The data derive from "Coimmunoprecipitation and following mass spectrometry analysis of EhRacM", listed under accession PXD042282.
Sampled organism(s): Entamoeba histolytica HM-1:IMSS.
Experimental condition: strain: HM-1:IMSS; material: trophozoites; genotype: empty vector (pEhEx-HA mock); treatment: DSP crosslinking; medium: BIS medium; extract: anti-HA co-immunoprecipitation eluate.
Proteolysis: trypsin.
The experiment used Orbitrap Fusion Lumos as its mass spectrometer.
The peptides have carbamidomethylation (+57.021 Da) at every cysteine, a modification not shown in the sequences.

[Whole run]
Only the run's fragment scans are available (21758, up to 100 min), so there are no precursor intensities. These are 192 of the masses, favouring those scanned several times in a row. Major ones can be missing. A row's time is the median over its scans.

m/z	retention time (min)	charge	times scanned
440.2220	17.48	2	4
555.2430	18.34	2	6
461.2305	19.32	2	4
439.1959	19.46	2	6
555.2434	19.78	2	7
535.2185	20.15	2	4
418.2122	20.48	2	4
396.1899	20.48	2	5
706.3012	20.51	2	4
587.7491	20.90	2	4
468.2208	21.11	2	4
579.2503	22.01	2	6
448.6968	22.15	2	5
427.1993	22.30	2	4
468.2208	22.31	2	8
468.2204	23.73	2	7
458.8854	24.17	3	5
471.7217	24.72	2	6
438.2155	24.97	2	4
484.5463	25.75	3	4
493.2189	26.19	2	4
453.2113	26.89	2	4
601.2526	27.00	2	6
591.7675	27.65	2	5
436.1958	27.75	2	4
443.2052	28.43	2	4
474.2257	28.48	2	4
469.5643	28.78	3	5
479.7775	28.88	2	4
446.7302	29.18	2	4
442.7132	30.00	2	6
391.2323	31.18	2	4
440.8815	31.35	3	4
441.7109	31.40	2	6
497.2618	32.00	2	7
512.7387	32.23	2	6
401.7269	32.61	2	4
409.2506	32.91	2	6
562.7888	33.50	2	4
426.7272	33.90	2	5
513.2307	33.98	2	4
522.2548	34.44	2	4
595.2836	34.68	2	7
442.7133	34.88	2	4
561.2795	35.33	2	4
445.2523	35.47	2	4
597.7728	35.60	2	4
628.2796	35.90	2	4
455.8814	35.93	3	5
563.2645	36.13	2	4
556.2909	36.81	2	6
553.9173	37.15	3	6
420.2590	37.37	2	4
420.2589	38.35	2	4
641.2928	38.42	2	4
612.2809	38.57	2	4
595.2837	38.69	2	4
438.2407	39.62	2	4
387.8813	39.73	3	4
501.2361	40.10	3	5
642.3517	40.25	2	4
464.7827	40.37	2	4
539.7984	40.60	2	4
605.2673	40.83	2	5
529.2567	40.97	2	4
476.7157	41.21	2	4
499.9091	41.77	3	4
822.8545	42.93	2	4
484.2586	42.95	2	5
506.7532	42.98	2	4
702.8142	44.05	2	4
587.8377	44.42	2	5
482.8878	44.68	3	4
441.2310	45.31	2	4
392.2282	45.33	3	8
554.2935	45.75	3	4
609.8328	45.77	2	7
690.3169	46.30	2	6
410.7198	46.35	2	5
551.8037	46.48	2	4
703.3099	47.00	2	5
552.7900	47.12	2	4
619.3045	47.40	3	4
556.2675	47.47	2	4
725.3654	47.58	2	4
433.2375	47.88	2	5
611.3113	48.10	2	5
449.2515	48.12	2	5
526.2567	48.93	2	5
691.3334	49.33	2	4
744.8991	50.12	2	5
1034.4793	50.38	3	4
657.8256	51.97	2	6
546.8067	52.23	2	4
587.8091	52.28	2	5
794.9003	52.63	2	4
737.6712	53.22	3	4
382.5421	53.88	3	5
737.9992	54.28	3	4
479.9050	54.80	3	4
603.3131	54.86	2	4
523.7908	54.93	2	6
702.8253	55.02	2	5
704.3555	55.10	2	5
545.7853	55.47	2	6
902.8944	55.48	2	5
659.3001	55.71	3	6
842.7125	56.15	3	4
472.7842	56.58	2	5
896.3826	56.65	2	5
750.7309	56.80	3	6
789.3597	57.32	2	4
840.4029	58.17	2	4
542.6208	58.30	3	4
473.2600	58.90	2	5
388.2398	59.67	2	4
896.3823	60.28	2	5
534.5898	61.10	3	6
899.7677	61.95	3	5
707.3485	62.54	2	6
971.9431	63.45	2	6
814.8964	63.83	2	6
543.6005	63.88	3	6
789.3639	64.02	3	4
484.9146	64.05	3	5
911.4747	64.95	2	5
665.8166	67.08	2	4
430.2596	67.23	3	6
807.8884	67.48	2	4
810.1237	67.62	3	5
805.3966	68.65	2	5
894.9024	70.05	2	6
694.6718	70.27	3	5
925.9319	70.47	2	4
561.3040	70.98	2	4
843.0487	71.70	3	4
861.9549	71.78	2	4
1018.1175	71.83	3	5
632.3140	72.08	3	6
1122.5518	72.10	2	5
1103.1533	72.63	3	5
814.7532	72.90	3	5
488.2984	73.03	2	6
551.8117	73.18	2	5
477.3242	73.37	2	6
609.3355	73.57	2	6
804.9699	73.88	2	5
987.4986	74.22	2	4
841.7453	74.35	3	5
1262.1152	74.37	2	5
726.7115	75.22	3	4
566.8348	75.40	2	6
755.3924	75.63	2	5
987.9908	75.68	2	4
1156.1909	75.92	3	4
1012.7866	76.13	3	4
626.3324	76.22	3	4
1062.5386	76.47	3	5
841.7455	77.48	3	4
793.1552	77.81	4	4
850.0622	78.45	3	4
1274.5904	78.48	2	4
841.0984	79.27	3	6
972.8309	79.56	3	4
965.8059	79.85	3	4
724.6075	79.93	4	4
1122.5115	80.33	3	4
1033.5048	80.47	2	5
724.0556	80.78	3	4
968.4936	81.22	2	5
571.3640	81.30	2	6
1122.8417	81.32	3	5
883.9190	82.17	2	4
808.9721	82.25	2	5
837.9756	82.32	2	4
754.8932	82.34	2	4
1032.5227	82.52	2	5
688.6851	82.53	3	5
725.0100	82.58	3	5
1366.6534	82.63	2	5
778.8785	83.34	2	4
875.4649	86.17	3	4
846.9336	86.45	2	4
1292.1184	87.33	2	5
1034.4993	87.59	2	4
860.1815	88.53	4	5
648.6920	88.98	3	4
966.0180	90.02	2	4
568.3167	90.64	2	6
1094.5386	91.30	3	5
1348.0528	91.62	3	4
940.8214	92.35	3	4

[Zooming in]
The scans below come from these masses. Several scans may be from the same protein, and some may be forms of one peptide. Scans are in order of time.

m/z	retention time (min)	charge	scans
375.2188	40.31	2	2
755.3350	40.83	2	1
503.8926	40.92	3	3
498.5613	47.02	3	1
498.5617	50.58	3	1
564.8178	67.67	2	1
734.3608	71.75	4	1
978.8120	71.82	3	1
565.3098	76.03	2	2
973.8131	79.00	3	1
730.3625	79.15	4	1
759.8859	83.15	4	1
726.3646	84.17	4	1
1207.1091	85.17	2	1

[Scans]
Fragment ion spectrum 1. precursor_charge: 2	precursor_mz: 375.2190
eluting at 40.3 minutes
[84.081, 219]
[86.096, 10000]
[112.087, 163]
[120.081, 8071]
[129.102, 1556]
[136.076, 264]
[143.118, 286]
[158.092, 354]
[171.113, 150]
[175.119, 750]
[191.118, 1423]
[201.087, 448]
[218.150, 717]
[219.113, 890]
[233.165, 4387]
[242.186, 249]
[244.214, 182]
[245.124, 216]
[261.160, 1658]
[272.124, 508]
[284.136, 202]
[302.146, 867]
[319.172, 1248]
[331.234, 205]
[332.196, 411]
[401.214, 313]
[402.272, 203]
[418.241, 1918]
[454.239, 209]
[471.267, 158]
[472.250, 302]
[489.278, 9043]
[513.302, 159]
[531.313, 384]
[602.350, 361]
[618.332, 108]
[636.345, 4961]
Fragment annotation: {"175.12": "y_1 +R", "319.17": "y_3 +GS", "418.24": "y_4 +V", "489.28": "y_5 +A", "636.35": "y_6 +F", "261.16": "b_2 +IF", "332.20": "b_3 +A", "158.09": "y_1-NH3", "245.12": "y_2-NH3", "302.15": "y_3-NH3", "401.21": "y_4-NH3", "471.27": "y_5-H2O", "472.25": "y_5-NH3", "618.33": "y_6-H2O", "233.17": "a_2", "143.12": "int(AV-CO)", "171.11": "int(AV)", "191.12": "int(FA-CO)", "219.11": "int(FA)", "86.10": "immonium L/I", "112.09": "immonium R-NH3", "120.08": "immonium F"}
Leading candidate: IFAVGSR
Confidence: 0.99
Source protein: NADP-dependent isopropanol dehydrogenase (ADH1, P35630)

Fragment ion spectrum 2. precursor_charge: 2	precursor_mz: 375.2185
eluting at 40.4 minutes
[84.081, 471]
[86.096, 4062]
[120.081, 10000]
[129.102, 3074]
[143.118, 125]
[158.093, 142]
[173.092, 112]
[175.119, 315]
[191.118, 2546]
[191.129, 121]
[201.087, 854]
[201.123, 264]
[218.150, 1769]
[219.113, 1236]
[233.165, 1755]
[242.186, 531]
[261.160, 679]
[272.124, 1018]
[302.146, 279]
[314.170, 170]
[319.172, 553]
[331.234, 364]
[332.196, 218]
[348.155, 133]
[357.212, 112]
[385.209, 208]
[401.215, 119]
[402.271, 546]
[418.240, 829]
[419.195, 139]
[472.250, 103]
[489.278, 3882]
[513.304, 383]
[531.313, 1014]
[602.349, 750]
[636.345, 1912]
The same precursor as scan 1 and at about the same time. The peaks in common include that scan's b_2, b_3, y_1, y_3, y_4, y_5 and y_6.
Fragment annotation: {"175.12": "y_1 +R", "319.17": "y_3 +GS", "418.24": "y_4 +V", "489.28": "y_5 +A", "636.35": "y_6 +F", "261.16": "b_2 +IF", "332.20": "b_3 +A", "158.09": "y_1-NH3", "302.15": "y_3-NH3", "401.22": "y_4-NH3", "472.25": "y_5-NH3", "233.17": "a_2", "191.12": "int(FA-CO)", "219.11": "int(FA)", "86.10": "immonium L/I", "120.08": "immonium F"}
Leading candidate: IFAVGSR
Confidence: 0.99
Source protein: NADP-dependent isopropanol dehydrogenase (ADH1, P35630)

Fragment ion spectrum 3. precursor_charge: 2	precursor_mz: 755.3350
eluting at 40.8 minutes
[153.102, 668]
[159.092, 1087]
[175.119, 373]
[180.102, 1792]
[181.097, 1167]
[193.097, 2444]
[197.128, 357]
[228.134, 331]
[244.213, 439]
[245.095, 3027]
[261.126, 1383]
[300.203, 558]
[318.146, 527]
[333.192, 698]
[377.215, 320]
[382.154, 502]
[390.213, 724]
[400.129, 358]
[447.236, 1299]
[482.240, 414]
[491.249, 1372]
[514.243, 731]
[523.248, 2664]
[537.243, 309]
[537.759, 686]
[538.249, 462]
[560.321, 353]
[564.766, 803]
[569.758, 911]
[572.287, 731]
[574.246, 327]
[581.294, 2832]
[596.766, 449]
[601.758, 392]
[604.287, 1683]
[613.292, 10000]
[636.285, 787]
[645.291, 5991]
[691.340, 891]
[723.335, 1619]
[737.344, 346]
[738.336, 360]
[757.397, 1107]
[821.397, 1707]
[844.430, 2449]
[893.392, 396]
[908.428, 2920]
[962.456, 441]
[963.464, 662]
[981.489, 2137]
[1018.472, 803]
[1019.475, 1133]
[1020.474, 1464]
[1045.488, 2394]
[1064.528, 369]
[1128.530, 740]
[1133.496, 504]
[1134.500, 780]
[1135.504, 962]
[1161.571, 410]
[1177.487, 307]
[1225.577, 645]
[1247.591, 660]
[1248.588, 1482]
Fragment annotation: {"333.19": "y_2 +WK", "390.21": "y_3 +G", "447.24": "y_4 +G", "560.32": "y_5 +L", "821.40": "y_8 +GGM[Oxidation]", "908.43": "y_9 +S", "1045.49": "y_10 +H", "523.25": "y_10++", "596.77": "y_11++ +M[Oxidation]", "645.29": "y_12++ +P", "318.15": "b_3 +GYP", "1177.49": "b_12", "757.40": "y_8-CH4SO", "844.43": "y_9-CH4SO", "981.49": "y_10-CH4SO", "491.25": "y_10-CH4SO++", "514.24": "y_10-H2O++", "1128.53": "y_11-CH4SO", "564.77": "y_11-CH4SO++", "1225.58": "y_12-CH4SO", "613.29": "y_12-CH4SO++", "636.29": "y_12-H2O++", "193.10": "a_2", "723.34": "parent-CH4SO++", "228.13": "int(LGG)", "382.15": "int(PM[Oxidation]H)", "159.09": "immonium W"}
Leading candidate: GYPM[Oxidation]HSGGM[Oxidation]LGGWK
Confidence: 0.99
Source protein: NADP-dependent isopropanol dehydrogenase (ADH1, P35630)
Probably mixed in: IM[Oxidation]LDGPQQACTTR (2+), giving y_1 175.12, b_2 261.13, y_3 377.22, y_4 537.24, y_9 1018.47, y_10 1133.50

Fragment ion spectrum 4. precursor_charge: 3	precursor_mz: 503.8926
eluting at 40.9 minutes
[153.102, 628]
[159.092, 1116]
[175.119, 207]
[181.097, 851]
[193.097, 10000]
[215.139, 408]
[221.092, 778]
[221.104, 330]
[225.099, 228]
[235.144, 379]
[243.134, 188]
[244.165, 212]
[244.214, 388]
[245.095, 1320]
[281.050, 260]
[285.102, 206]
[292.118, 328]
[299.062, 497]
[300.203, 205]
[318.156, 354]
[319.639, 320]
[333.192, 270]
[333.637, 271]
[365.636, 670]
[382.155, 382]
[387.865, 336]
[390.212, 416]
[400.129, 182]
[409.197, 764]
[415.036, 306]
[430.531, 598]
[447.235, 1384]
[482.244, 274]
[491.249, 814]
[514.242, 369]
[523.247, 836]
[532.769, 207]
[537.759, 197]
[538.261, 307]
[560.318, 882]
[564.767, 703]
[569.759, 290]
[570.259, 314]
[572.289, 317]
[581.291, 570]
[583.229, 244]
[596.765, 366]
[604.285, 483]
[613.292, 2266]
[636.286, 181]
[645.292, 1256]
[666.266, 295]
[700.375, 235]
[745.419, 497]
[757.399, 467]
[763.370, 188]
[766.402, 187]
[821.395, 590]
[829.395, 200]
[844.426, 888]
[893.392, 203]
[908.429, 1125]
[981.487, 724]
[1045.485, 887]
Same neutral mass as scan 3, in a different charge state and at about the same time. Recurring here: scan 3's y_4, y_5, y_8, y_9, y_10, y_10++, y_11++ and y_12++.
Fragment annotation: {"333.19": "y_2 +WK", "390.21": "y_3 +G", "447.24": "y_4 +G", "560.32": "y_5 +L", "821.40": "y_8 +GGM[Oxidation]", "908.43": "y_9 +S", "1045.49": "y_10 +H", "523.25": "y_10++", "596.77": "y_11++ +M[Oxidation]", "645.29": "y_12++ +P", "430.53": "y_12+++", "221.09": "b_2 +GY", "700.38": "y_7-CH4SO", "757.40": "y_8-CH4SO", "844.43": "y_9-CH4SO", "981.49": "y_10-CH4SO", "491.25": "y_10-CH4SO++", "514.24": "y_10-H2O++", "564.77": "y_11-CH4SO++", "613.29": "y_12-CH4SO++", "636.29": "y_12-H2O++", "193.10": "a_2", "225.10": "int(HS)", "245.10": "int(PM[Oxidation])", "285.10": "int(M[Oxidation]H)", "382.16": "int(PM[Oxidation]H)", "583.23": "int(PM[Oxidation]HSGG)", "159.09": "immonium W"}
Leading candidate: GYPM[Oxidation]HSGGM[Oxidation]LGGWK
Confidence: 0.99
Source protein: NADP-dependent isopropanol dehydrogenase (ADH1, P35630)

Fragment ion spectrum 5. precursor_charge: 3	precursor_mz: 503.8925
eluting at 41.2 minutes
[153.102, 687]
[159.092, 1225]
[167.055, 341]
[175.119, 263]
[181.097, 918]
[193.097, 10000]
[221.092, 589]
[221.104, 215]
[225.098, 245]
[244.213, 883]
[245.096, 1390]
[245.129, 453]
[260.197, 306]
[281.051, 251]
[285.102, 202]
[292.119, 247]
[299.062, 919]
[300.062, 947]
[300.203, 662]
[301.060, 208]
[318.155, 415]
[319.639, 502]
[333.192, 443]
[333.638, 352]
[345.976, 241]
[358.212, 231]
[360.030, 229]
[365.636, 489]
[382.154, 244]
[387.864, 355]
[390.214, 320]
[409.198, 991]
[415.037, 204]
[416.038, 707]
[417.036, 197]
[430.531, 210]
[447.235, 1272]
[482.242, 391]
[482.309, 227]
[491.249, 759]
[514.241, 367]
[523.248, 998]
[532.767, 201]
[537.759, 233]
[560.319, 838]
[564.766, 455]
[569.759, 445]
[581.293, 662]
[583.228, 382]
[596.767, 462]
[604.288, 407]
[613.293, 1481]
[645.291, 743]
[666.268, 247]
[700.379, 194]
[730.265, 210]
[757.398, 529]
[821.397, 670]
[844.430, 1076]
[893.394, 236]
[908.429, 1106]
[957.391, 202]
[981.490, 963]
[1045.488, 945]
Same neutral mass as scan 3, at another charge and at about the same time. Recurring here: scan 3's y_4, y_5, y_8, y_9, y_10, y_10++, y_11++ and y_12++.
Fragment annotation: {"333.19": "y_2 +WK", "390.21": "y_3 +G", "447.24": "y_4 +G", "560.32": "y_5 +L", "821.40": "y_8 +GGM[Oxidation]", "908.43": "y_9 +S", "1045.49": "y_10 +H", "523.25": "y_10++", "596.77": "y_11++ +M[Oxidation]", "645.29": "y_12++ +P", "430.53": "y_12+++", "221.09": "b_2 +GY", "700.38": "y_7-CH4SO", "757.40": "y_8-CH4SO", "844.43": "y_9-CH4SO", "981.49": "y_10-CH4SO", "491.25": "y_10-CH4SO++", "514.24": "y_10-H2O++", "564.77": "y_11-CH4SO++", "613.29": "y_12-CH4SO++", "193.10": "a_2", "225.10": "int(HS)", "245.10": "int(PM[Oxidation])", "285.10": "int(M[Oxidation]H)", "382.15": "int(PM[Oxidation]H)", "583.23": "int(PM[Oxidation]HSGG)", "159.09": "immonium W"}
Leading candidate: GYPM[Oxidation]HSGGM[Oxidation]LGGWK
Confidence: 0.99
Source protein: NADP-dependent isopropanol dehydrogenase (ADH1, P35630)

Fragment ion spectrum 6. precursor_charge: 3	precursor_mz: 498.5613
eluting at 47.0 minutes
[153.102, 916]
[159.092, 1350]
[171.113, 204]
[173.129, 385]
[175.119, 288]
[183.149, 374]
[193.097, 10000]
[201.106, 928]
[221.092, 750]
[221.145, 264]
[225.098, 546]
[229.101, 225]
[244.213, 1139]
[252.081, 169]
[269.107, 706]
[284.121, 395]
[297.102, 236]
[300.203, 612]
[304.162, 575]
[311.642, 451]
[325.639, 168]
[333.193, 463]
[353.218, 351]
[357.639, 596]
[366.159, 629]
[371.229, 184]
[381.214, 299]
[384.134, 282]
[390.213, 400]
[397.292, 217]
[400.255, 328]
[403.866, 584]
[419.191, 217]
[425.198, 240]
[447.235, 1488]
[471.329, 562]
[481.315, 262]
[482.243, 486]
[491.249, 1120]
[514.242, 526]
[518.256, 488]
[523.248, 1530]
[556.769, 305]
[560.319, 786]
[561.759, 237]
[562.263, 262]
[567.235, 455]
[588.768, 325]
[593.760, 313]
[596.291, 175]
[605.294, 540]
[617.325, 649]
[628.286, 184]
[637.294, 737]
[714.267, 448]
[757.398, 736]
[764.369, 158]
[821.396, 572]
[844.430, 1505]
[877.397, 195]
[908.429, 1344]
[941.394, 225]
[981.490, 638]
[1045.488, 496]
Relative to scan 3, the neutral mass is about 15.99 Da lighter. Recurring here: scan 3's y_2, y_3, y_4, y_5, y_8, y_9, y_10 and y_10++. Moved by the same mass, divided by the ion's charge: that scan's y_11++ to 588.77, y_12++ to 637.29.
Fragment annotation: {"333.19": "y_2 +WK", "390.21": "y_3 +G", "447.24": "y_4 +G", "560.32": "y_5 +L", "764.37": "y_7 +GM[Oxidation]", "821.40": "y_8 +G", "908.43": "y_9 +S", "1045.49": "y_10 +H", "523.25": "y_10++", "588.77": "y_11++ +M", "637.29": "y_12++ +P", "425.20": "y_12+++", "221.09": "b_2 +GY", "757.40": "y_8-CH4SO", "844.43": "y_9-CH4SO", "981.49": "y_10-CH4SO", "491.25": "y_10-CH4SO++", "514.24": "y_10-H2O++", "556.77": "y_11-CH4SO++", "605.29": "y_12-CH4SO++", "628.29": "y_12-H2O++", "193.10": "a_2", "171.11": "int(LG)", "201.11": "int(PM-CO)", "225.10": "int(HS)", "229.10": "int(PM)", "269.11": "int(MH)", "366.16": "int(PMH)", "567.24": "int(PMHSGG)", "159.09": "immonium W"}
Leading candidate: GYPMHSGGM[Oxidation]LGGWK
Confidence: 0.99
Source protein: NADP-dependent isopropanol dehydrogenase (ADH1, P35630)

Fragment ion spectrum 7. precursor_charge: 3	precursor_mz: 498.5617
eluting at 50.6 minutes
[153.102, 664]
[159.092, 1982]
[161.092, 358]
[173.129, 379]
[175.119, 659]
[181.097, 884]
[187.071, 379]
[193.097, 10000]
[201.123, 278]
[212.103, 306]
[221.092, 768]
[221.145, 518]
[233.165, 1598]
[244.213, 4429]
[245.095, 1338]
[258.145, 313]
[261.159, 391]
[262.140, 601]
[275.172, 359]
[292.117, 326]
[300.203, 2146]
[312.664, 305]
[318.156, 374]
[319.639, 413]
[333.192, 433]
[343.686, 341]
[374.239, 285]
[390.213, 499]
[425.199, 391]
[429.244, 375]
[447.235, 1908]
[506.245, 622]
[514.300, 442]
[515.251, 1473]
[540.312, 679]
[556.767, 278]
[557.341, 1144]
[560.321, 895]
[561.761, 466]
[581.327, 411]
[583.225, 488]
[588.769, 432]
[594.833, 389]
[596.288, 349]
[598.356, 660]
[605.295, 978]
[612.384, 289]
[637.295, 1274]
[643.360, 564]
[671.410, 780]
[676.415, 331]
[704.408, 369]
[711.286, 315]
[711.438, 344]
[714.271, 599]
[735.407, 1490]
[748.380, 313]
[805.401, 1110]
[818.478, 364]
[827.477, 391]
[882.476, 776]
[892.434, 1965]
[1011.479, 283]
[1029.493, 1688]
Same precursor as scan 6, but 4 min later. A modification may sit on another residue here, which would move the fragments between the two sites. Shared peaks include scan 6's b_2, y_2, y_3, y_4, y_5, y_11++, y_12++ and y_12+++.
Fragment annotation: {"333.19": "y_2 +WK", "390.21": "y_3 +G", "447.24": "y_4 +G", "560.32": "y_5 +L", "748.38": "y_7 +GM", "805.40": "y_8 +G", "892.43": "y_9 +S", "1029.49": "y_10 +H", "515.25": "y_10++", "588.77": "y_11++ +M[Oxidation]", "637.30": "y_12++ +P", "425.20": "y_12+++", "221.09": "b_2 +GY", "1011.48": "y_10-H2O", "506.25": "y_10-H2O++", "556.77": "y_11-CH4SO++", "605.30": "y_12-CH4SO++", "193.10": "a_2", "245.10": "int(PM[Oxidation])", "159.09": "immonium W"}
Leading candidate: GYPM[Oxidation]HSGGMLGGWK
Confidence: 0.99
Source protein: NADP-dependent isopropanol dehydrogenase (ADH1, P35630)

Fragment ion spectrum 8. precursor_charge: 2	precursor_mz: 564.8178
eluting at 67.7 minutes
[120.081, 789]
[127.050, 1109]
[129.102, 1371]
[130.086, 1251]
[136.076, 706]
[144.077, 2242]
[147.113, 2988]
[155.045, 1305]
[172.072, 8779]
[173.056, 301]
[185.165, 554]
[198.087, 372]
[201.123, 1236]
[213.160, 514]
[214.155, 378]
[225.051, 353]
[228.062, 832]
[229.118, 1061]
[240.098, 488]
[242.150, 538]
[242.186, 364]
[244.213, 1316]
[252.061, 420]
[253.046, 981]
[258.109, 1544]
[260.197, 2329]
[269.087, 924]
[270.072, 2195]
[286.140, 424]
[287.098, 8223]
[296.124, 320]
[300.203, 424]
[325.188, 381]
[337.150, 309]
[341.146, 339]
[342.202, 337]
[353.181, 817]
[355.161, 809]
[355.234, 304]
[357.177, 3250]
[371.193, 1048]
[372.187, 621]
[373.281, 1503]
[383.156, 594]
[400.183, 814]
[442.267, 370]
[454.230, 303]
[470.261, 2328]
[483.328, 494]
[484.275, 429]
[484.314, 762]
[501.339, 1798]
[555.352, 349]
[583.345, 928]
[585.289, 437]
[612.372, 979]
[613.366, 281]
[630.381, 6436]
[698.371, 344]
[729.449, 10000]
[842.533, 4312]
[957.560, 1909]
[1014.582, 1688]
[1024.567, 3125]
Fragment annotation: {"147.11": "y_1 +K", "260.20": "y_2 +L", "373.28": "y_3 +I", "501.34": "y_4 +Q", "630.38": "y_5 +E", "729.45": "y_6 +V", "842.53": "y_7 +I", "957.56": "y_8 +D", "1014.58": "y_9 +G", "172.07": "b_2 +NG", "287.10": "b_3 +D", "400.18": "b_4 +I", "129.10": "y_1-H2O", "130.09": "y_1-NH3", "242.19": "y_2-H2O", "483.33": "y_4-H2O", "484.31": "y_4-NH3", "612.37": "y_5-H2O", "155.05": "b_2-NH3", "269.09": "b_3-H2O", "270.07": "b_3-NH3", "383.16": "b_4-NH3", "144.08": "a_2", "372.19": "a_4", "173.06": "int(GD)", "185.17": "int(IV-CO)", "201.12": "int(DI-CO)", "213.16": "int(IV)", "214.16": "int(QI-CO)", "229.12": "int(DI)", "240.10": "int(EQ-H2O)", "242.15": "int(QI)", "258.11": "int(EQ)", "286.14": "int(GDI)", "342.20": "int(IVE)", "353.18": "int(EQI-H2O)", "355.23": "int(QIL)", "357.18": "int(VEQ)", "371.19": "int(EQI)", "470.26": "int(IVEQ)", "484.28": "int(EQIL)"}
Leading candidate: NGDIVEQILK
Confidence: 0.99
Source protein: NADP-dependent isopropanol dehydrogenase (ADH1, P35630)

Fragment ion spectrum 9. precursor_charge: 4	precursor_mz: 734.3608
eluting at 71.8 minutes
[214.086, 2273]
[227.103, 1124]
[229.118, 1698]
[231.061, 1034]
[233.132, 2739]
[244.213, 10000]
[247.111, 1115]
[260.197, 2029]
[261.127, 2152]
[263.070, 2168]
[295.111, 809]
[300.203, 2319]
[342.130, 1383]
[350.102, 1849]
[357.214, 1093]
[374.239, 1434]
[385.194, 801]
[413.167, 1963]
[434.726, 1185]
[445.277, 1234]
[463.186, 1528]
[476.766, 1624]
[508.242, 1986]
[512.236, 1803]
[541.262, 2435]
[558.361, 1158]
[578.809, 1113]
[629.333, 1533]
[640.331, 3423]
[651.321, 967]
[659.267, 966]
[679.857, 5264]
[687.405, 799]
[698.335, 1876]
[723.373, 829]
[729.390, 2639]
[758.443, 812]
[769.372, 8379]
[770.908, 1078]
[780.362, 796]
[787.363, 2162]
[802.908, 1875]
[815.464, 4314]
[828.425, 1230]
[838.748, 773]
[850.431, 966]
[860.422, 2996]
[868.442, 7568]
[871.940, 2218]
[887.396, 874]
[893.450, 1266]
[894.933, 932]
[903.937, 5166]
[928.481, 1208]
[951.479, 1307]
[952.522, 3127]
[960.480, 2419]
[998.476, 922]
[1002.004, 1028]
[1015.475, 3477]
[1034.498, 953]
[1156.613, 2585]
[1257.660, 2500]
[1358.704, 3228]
Fragment annotation: {"260.20": "y_2 +IK", "374.24": "y_3 +N", "445.28": "y_4 +A", "558.36": "y_5 +L", "687.41": "y_6 +E", "758.44": "y_7 +A", "815.46": "y_8 +G", "952.52": "y_9 +H", "476.77": "y_9++", "1156.61": "y_11 +GF", "578.81": "y_11++", "1257.66": "y_12 +T", "629.33": "y_12++", "1358.70": "y_13 +T", "679.86": "y_13++", "729.39": "y_14++ +V", "802.91": "y_15++ +M[Oxidation]", "860.42": "y_16++ +D", "903.94": "y_17++ +S", "960.48": "y_18++ +L", "229.12": "b_2 +DI", "357.21": "b_3 +K", "698.34": "b_6 +PED", "769.37": "b_7 +A", "385.19": "b_7++", "868.44": "b_8 +V", "434.73": "b_8++", "1015.48": "b_9 +M[Oxidation]", "508.24": "b_9++", "770.91": "y_15-CH4SO++", "828.43": "y_16-CH4SO++", "871.94": "y_17-CH4SO++", "894.93": "y_17-H2O++", "928.48": "y_18-CH4SO++", "951.48": "y_18-H2O++", "850.43": "b_8-H2O", "227.10": "int(PE)", "233.13": "int(M[Oxidation]L-CO)", "247.11": "int(VM[Oxidation])", "261.13": "int(M[Oxidation]L)", "263.07": "int(DM[Oxidation])", "342.13": "int(PED)", "350.10": "int(SDM[Oxidation])", "413.17": "int(PEDA)", "463.19": "int(M[Oxidation]LSD)", "512.24": "int(PEDAV)", "659.27": "int(PEDAVM[Oxidation])"}
Leading candidate: DIKPEDAVM[Oxidation]LSDM[Oxidation]VTTGFHGAELANIK
Confidence: 0.99
Source protein: NADP-dependent isopropanol dehydrogenase (ADH1, P35630)

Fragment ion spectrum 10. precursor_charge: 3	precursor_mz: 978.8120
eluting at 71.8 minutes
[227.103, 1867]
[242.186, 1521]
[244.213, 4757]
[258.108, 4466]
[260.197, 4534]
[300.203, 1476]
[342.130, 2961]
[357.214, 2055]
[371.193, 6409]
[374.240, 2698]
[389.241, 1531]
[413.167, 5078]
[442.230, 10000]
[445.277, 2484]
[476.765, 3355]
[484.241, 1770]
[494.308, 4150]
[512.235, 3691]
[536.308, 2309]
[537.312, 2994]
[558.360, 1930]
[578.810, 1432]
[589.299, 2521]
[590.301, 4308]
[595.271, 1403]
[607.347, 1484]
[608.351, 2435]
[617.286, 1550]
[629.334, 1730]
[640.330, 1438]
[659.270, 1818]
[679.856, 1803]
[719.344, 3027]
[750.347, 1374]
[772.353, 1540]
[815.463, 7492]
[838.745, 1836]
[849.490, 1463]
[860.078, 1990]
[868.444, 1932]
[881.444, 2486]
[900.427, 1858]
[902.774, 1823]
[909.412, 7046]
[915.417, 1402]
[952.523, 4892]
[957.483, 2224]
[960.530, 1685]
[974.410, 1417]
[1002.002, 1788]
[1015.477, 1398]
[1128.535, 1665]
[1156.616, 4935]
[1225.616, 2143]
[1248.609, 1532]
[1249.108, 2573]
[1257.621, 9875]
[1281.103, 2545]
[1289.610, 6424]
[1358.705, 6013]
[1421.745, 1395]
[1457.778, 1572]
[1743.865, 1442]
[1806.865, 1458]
The same neutral mass as scan 9, at another charge and at about the same time. Recurring here: that scan's y_8, y_9, y_9++, y_11, y_11++, y_12++, y_13 and y_13++.
Fragment annotation: {"260.20": "y_2 +IK", "374.24": "y_3 +N", "445.28": "y_4 +A", "558.36": "y_5 +L", "815.46": "y_8 +GAE", "952.52": "y_9 +H", "476.77": "y_9++", "1156.62": "y_11 +GF", "578.81": "y_11++", "629.33": "y_12++ +T", "1358.71": "y_13 +T", "679.86": "y_13++", "1457.78": "y_14 +V", "1806.87": "y_17 +SDM[Oxidation]", "1289.61": "y_24++", "860.08": "y_24+++", "902.77": "y_25+++ +K", "357.21": "b_3 +DIK", "868.44": "b_8", "1015.48": "b_9 +M[Oxidation]", "1281.10": "b_24++", "242.19": "y_2-H2O", "1257.62": "y_24-CH4SO++", "909.41": "b_17-H2O++", "957.48": "parent-CH4SO+++", "258.11": "int(GAE)", "342.13": "int(PED)", "371.19": "int(GAEL)", "413.17": "int(PEDA)", "512.24": "int(PEDAV)", "659.27": "int(PEDAVM[Oxidation])"}
Leading candidate: DIKPEDAVM[Oxidation]LSDM[Oxidation]VTTGFHGAELANIK
Confidence: 0.99
Source protein: NADP-dependent isopropanol dehydrogenase (ADH1, P35630)

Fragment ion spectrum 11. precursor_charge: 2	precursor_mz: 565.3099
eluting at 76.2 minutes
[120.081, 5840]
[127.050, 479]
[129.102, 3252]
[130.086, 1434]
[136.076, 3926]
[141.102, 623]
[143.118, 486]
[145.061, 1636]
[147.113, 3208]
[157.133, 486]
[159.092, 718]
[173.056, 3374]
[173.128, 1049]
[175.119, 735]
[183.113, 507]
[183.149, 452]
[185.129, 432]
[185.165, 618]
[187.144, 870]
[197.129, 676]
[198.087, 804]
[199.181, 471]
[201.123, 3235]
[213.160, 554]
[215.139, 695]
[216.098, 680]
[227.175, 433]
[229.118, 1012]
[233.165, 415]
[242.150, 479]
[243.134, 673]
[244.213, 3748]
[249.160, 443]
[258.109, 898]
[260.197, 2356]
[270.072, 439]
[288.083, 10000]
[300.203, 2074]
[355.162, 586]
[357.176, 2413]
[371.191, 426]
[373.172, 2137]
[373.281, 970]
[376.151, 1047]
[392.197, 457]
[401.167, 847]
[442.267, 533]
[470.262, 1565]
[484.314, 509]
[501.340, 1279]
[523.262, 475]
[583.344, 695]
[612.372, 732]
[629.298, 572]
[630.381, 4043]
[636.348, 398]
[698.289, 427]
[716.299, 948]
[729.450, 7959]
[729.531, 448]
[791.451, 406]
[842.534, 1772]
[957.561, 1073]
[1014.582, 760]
Against scan 8, this peptide measures about 0.98 Da heavier. Shared peaks include scan 8's y_2, y_3, y_4, y_5, y_6, y_7, y_8 and y_9. Moved by the same mass: that scan's b_2 to 173.06, b_3 to 288.08, b_4 to 401.17.
Fragment annotation: {"147.11": "y_1 +K", "260.20": "y_2 +L", "373.28": "y_3 +I", "501.34": "y_4 +Q", "630.38": "y_5 +E", "729.45": "y_6 +V", "842.53": "y_7 +I", "957.56": "y_8 +D", "1014.58": "y_9 +G", "173.06": "b_2 +N[Deamidated]G", "288.08": "b_3 +D", "401.17": "b_4 +I", "129.10": "y_1-H2O", "130.09": "y_1-NH3", "484.31": "y_4-NH3", "612.37": "y_5-H2O", "270.07": "b_3-H2O", "145.06": "a_2", "373.17": "a_4", "185.17": "int(IV-CO)", "199.18": "int(IL-CO)", "201.12": "int(DI-CO)", "213.16": "int(IV)", "227.18": "int(IL)", "229.12": "int(DI)", "242.15": "int(QI)", "258.11": "int(EQ)", "357.18": "int(VEQ)", "371.19": "int(EQI)", "470.26": "int(IVEQ)"}
Leading candidate: N[Deamidated]GDIVEQILK
Confidence: 0.99
Source protein: NADP-dependent isopropanol dehydrogenase (ADH1, P35630)

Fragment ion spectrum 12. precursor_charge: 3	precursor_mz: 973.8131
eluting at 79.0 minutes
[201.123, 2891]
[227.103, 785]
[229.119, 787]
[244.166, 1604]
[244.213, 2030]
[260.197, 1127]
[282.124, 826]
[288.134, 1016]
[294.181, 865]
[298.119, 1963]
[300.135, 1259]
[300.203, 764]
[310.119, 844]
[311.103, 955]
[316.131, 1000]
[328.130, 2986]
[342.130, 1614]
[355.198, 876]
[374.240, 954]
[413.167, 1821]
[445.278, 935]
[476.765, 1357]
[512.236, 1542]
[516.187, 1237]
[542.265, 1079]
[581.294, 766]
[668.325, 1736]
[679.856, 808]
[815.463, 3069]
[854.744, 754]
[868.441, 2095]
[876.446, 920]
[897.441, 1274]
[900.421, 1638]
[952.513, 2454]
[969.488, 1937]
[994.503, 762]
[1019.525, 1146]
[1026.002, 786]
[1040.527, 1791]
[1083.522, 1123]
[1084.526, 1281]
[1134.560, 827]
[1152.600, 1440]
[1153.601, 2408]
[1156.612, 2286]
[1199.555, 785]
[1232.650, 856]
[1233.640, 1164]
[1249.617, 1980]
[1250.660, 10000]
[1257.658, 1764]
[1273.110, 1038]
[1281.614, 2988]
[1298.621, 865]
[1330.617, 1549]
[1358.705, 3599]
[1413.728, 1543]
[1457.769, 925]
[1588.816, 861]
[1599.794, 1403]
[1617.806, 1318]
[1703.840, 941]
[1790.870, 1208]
Fragment annotation: {"260.20": "y_2 +IK", "374.24": "y_3 +N", "445.28": "y_4 +A", "815.46": "y_8", "952.51": "y_9 +H", "476.77": "y_9++", "1156.61": "y_11 +GF", "1257.66": "y_12 +T", "1358.71": "y_13 +T", "679.86": "y_13++", "1457.77": "y_14 +V", "1588.82": "y_15 +M", "1703.84": "y_16 +D", "1790.87": "y_17 +S", "1026.00": "y_19++ +M[Oxidation]L", "1281.61": "y_24++", "854.74": "y_24+++", "897.44": "y_25+++ +K", "229.12": "b_2 +DI", "868.44": "b_8", "1330.62": "b_12", "1273.11": "b_24++", "1249.62": "y_24-CH4SO++", "201.12": "a_2", "342.13": "int(PED)", "355.20": "int(KPE)", "413.17": "int(PEDA)", "512.24": "int(PEDAV)"}
Leading candidate: DIKPEDAVM[Oxidation]LSDMVTTGFHGAELANIK picked at isotope +1
Confidence: 0.99
Source protein: NADP-dependent isopropanol dehydrogenase (ADH1, P35630)

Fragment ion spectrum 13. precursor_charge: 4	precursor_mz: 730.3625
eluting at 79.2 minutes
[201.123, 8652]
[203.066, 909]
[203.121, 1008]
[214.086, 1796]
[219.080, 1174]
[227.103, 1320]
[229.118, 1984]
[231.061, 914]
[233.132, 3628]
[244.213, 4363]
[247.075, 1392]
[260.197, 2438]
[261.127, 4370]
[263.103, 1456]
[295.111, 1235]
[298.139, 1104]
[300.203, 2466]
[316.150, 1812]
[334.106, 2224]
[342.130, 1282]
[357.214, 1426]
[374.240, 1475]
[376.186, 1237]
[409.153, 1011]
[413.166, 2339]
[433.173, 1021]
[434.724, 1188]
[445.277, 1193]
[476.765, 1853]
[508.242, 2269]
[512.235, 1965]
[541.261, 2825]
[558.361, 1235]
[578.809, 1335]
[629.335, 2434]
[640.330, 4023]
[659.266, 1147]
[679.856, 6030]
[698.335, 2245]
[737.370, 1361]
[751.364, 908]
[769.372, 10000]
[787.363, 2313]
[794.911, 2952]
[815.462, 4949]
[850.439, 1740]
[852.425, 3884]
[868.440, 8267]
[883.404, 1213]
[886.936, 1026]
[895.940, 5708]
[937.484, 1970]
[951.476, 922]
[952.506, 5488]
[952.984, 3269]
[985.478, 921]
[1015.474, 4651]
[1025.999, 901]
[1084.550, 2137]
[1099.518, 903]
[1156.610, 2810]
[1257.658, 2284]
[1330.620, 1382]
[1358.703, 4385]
Compared with scan 9, this peptide measures about 15.99 Da lighter. Recurring here: that scan's y_8, y_9++, y_11, y_11++, y_12, y_12++, y_13 and y_13++. Shifted by that mass, divided by the ion's charge: scan 9's y_15++ to 794.91, y_16++ to 852.43, y_17++ to 895.94.
Fragment annotation: {"260.20": "y_2 +IK", "374.24": "y_3 +N", "445.28": "y_4 +A", "558.36": "y_5 +L", "815.46": "y_8 +GAE", "476.77": "y_9++ +H", "1156.61": "y_11 +GF", "578.81": "y_11++", "1257.66": "y_12 +T", "629.34": "y_12++", "1358.70": "y_13 +T", "679.86": "y_13++", "794.91": "y_15++ +MV", "852.43": "y_16++ +D", "895.94": "y_17++ +S", "1026.00": "y_19++ +M[Oxidation]L", "229.12": "b_2 +DI", "357.21": "b_3 +K", "698.34": "b_6 +PED", "769.37": "b_7 +A", "868.44": "b_8 +V", "434.72": "b_8++", "1015.47": "b_9 +M[Oxidation]", "508.24": "b_9++", "1330.62": "b_12 +LSD", "886.94": "y_17-H2O++", "751.36": "b_7-H2O", "376.19": "b_7-H2O++", "951.48": "b_9-CH4SO", "201.12": "a_2", "203.07": "int(SD)", "219.08": "int(DM-CO)", "227.10": "int(PE)", "233.13": "int(M[Oxidation]L-CO)", "247.08": "int(DM)", "261.13": "int(M[Oxidation]L)", "298.14": "int(LSD-H2O)", "316.15": "int(LSD)", "334.11": "int(SDM)", "342.13": "int(PED)", "413.17": "int(PEDA)", "433.17": "int(DAVM[Oxidation])", "512.24": "int(PEDAV)", "659.27": "int(PEDAVM[Oxidation])"}
Leading candidate: DIKPEDAVM[Oxidation]LSDMVTTGFHGAELANIK
Confidence: 0.99
Source protein: NADP-dependent isopropanol dehydrogenase (ADH1, P35630)

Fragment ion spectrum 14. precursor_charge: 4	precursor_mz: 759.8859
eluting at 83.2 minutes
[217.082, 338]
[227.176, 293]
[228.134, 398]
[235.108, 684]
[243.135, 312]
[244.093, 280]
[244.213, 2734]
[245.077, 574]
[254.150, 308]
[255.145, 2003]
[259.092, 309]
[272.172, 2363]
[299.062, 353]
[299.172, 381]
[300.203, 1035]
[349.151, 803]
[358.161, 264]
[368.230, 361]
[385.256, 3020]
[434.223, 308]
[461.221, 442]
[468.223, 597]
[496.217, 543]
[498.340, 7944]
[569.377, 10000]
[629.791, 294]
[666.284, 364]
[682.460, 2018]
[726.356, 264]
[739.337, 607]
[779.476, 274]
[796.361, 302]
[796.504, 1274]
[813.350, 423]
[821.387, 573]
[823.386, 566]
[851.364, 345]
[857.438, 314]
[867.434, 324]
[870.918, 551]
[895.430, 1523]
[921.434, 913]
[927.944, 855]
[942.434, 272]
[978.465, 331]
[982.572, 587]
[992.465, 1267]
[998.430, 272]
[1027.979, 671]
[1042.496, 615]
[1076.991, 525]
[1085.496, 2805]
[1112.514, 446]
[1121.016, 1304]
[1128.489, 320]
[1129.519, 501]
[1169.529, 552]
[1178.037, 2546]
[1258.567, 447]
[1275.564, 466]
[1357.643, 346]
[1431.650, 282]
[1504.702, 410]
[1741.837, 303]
Fragment annotation: {"272.17": "y_2 +PR", "385.26": "y_3 +L", "498.34": "y_4 +L", "569.38": "y_5 +A", "682.46": "y_6 +L", "796.50": "y_7 +N", "982.57": "y_9 +DA", "235.11": "b_2 +FS", "349.15": "b_3 +N", "496.22": "b_4 +F", "739.34": "b_6 +KD", "796.36": "b_7 +G", "895.43": "b_8 +V", "1042.50": "b_9 +F", "1258.57": "b_11 +SE", "629.79": "b_11++", "1357.64": "b_12 +V", "1504.70": "b_13 +F", "821.39": "b_14++ +H", "870.92": "b_15++ +V", "927.94": "b_16++ +N", "992.47": "b_17++ +E", "1027.98": "b_18++ +A", "1085.50": "b_19++ +D", "1121.02": "b_20++ +A", "1178.04": "b_21++ +N", "823.39": "b_22+++ +L", "255.15": "y_2-NH3", "368.23": "y_3-NH3", "779.48": "y_7-NH3", "1112.51": "b_10-NH3", "1076.99": "b_19-NH3++", "1169.53": "b_21-NH3++", "468.22": "a_4", "867.43": "a_8", "217.08": "int(SE)", "227.18": "int(LL)", "228.13": "int(NL)", "244.09": "int(NE)", "299.17": "int(ANL)"}
Leading candidate: FSNFKDGVFSEVFHVNEADANLALLPR
Confidence: 0.99
Source protein: NADP-dependent isopropanol dehydrogenase (ADH1, P35630)

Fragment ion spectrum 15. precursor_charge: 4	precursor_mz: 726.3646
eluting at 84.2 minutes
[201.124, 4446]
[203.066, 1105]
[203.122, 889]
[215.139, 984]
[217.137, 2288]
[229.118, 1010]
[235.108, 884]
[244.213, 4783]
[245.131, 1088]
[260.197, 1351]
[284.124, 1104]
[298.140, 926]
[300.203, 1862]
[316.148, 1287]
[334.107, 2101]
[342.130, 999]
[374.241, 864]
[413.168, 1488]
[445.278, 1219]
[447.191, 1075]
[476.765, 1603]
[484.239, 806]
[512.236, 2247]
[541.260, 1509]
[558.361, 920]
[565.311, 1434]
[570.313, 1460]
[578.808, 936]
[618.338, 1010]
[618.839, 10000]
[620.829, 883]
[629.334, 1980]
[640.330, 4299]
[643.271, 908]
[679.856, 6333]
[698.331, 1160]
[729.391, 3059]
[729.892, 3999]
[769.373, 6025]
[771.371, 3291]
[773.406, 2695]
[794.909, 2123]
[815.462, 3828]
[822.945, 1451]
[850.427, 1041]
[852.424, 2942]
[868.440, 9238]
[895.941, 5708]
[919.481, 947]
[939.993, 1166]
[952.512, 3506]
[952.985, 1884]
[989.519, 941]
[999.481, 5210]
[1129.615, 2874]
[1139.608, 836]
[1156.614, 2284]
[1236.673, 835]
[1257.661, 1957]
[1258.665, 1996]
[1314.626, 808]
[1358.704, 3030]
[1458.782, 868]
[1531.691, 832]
Against scan 13, the neutral mass is about 15.99 Da lighter. Shared peaks include scan 13's y_11++, y_12, y_12++, y_13, y_13++, y_15++, y_16++ and y_17++. Moved by the same mass: scan 13's b_9 to 999.48, b_12 to 1314.63.
Fragment annotation: {"260.20": "y_2 +IK", "374.24": "y_3 +N", "445.28": "y_4 +A", "558.36": "y_5 +L", "815.46": "y_8 +GAE", "952.51": "y_9 +H", "476.77": "y_9++", "1156.61": "y_11 +GF", "578.81": "y_11++", "1257.66": "y_12 +T", "629.33": "y_12++", "1358.70": "y_13 +T", "679.86": "y_13++", "729.39": "y_14++ +V", "794.91": "y_15++ +M", "852.42": "y_16++ +D", "895.94": "y_17++ +S", "229.12": "b_2 +DI", "698.33": "b_6", "769.37": "b_7 +A", "868.44": "b_8 +V", "999.48": "b_9 +M", "1314.63": "b_12 +LSD", "850.43": "b_8-H2O", "201.12": "a_2", "203.07": "int(SD)", "217.14": "int(ML-CO)", "245.13": "int(ML)", "298.14": "int(LSD-H2O)", "316.15": "int(LSD)", "334.11": "int(SDM)", "342.13": "int(PED)", "413.17": "int(PEDA)", "447.19": "int(MLSD)", "512.24": "int(PEDAV)", "643.27": "int(PEDAVM)", "729.89": "y_14++ isotope", "1258.67": "y_12 isotope"}
Leading candidate: DIKPEDAVMLSDMVTTGFHGAELANIK
Confidence: 0.99
Source protein: NADP-dependent isopropanol dehydrogenase (ADH1, P35630)

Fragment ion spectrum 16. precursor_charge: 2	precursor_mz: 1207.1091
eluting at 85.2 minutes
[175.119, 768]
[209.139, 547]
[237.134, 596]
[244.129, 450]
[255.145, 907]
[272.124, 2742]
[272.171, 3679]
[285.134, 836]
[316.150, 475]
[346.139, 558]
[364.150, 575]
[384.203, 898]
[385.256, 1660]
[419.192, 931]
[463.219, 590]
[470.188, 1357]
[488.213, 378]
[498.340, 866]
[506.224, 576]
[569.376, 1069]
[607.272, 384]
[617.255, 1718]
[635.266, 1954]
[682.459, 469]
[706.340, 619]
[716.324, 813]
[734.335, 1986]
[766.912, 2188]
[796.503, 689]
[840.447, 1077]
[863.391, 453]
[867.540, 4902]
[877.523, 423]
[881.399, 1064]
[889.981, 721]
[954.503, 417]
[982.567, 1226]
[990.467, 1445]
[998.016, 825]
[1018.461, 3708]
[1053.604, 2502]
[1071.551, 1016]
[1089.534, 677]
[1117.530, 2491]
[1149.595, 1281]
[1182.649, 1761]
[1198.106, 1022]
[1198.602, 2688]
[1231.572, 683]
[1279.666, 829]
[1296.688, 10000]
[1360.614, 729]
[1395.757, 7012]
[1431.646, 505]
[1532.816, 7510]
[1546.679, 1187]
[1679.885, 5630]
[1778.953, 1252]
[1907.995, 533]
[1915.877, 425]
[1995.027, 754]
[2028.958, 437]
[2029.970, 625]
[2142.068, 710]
Against scan 14, this peptide measures about 623.31 Da lighter. The peaks in common include that scan's y_2, y_3, y_4, y_5, y_6, y_7 and y_9. Shifted by that mass: scan 14's b_8 to 272.12 (b_3 here), b_9 to 419.19 (b_4 here), b_11 to 635.27 (b_6 here), b_12 to 734.34 (b_7 here), b_13 to 881.40 (b_8 here).
Fragment annotation: {"175.12": "y_1 +R", "272.17": "y_2 +P", "385.26": "y_3 +L", "498.34": "y_4 +L", "569.38": "y_5 +A", "682.46": "y_6 +L", "796.50": "y_7 +N", "867.54": "y_8 +A", "982.57": "y_9 +D", "1053.60": "y_10 +A", "1182.65": "y_11 +E", "1296.69": "y_12 +N", "1395.76": "y_13 +V", "1532.82": "y_14 +H", "766.91": "y_14++", "1679.89": "y_15 +F", "840.45": "y_15++", "1778.95": "y_16 +V", "889.98": "y_16++", "1908.00": "y_17 +E", "954.50": "y_17++", "1995.03": "y_18 +S", "998.02": "y_18++", "1071.55": "y_19++ +F", "1149.60": "y_21++ +GV", "272.12": "b_3 +DGV", "419.19": "b_4 +F", "506.22": "b_5 +S", "635.27": "b_6 +E", "734.34": "b_7 +V", "881.40": "b_8 +F", "1018.46": "b_9 +H", "1117.53": "b_10 +V", "1231.57": "b_11 +N", "1360.61": "b_12 +E", "1431.65": "b_13 +A", "716.32": "b_13++", "1546.68": "b_14 +D", "1915.88": "b_18", "2028.96": "b_19 +L", "255.15": "y_2-NH3", "1279.67": "y_12-NH3", "488.21": "b_5-H2O", "617.26": "b_6-H2O", "863.39": "b_8-H2O", "244.13": "a_3", "607.27": "a_6", "706.34": "a_7", "990.47": "a_9", "1089.53": "a_10", "1198.11": "parent-H2O++", "1198.60": "parent-NH3++", "209.14": "int(HV-CO)", "237.13": "int(HV)", "285.13": "int(FH)", "316.15": "int(SEV)", "346.14": "int(FSE-H2O)", "364.15": "int(FSE)", "384.20": "int(VFH)", "463.22": "int(VFSE)", "2029.97": "b_19 isotope"}
Leading candidate: DGVFSEVFHVNEADANLALLPR
Confidence: 0.99
Source protein: NADP-dependent isopropanol dehydrogenase (ADH1, P35630)

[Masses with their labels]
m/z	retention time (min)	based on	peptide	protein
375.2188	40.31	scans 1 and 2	IFAVGSR	ADH1
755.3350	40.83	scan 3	GYPM[Oxidation]HSGGM[Oxidation]LGGWK	ADH1
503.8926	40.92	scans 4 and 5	GYPM[Oxidation]HSGGM[Oxidation]LGGWK	ADH1
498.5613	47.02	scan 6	GYPMHSGGM[Oxidation]LGGWK	ADH1
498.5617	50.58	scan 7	GYPM[Oxidation]HSGGMLGGWK	ADH1
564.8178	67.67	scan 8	NGDIVEQILK	ADH1
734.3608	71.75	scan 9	DIKPEDAVM[Oxidation]LSDM[Oxidation]VTTGFHGAELANIK	ADH1
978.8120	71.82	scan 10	DIKPEDAVM[Oxidation]LSDM[Oxidation]VTTGFHGAELANIK	ADH1
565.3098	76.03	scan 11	N[Deamidated]GDIVEQILK	ADH1
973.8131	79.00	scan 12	DIKPEDAVM[Oxidation]LSDMVTTGFHGAELANIK picked at isotope +1	ADH1
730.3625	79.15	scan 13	DIKPEDAVM[Oxidation]LSDMVTTGFHGAELANIK	ADH1
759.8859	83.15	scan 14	FSNFKDGVFSEVFHVNEADANLALLPR	ADH1
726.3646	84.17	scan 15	DIKPEDAVMLSDMVTTGFHGAELANIK	ADH1
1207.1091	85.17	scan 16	DGVFSEVFHVNEADANLALLPR	ADH1

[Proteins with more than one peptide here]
- Scans 1, 2, 3, 4, 5, 6, 7, 8, 9, 10, 11, 12, 13, 14, 15 and 16: 6 peptides of NADP-dependent isopropanol dehydrogenase (ADH1, P35630). These scans cover residues 104-171, 200-206 and 226-235 of its 366 residues.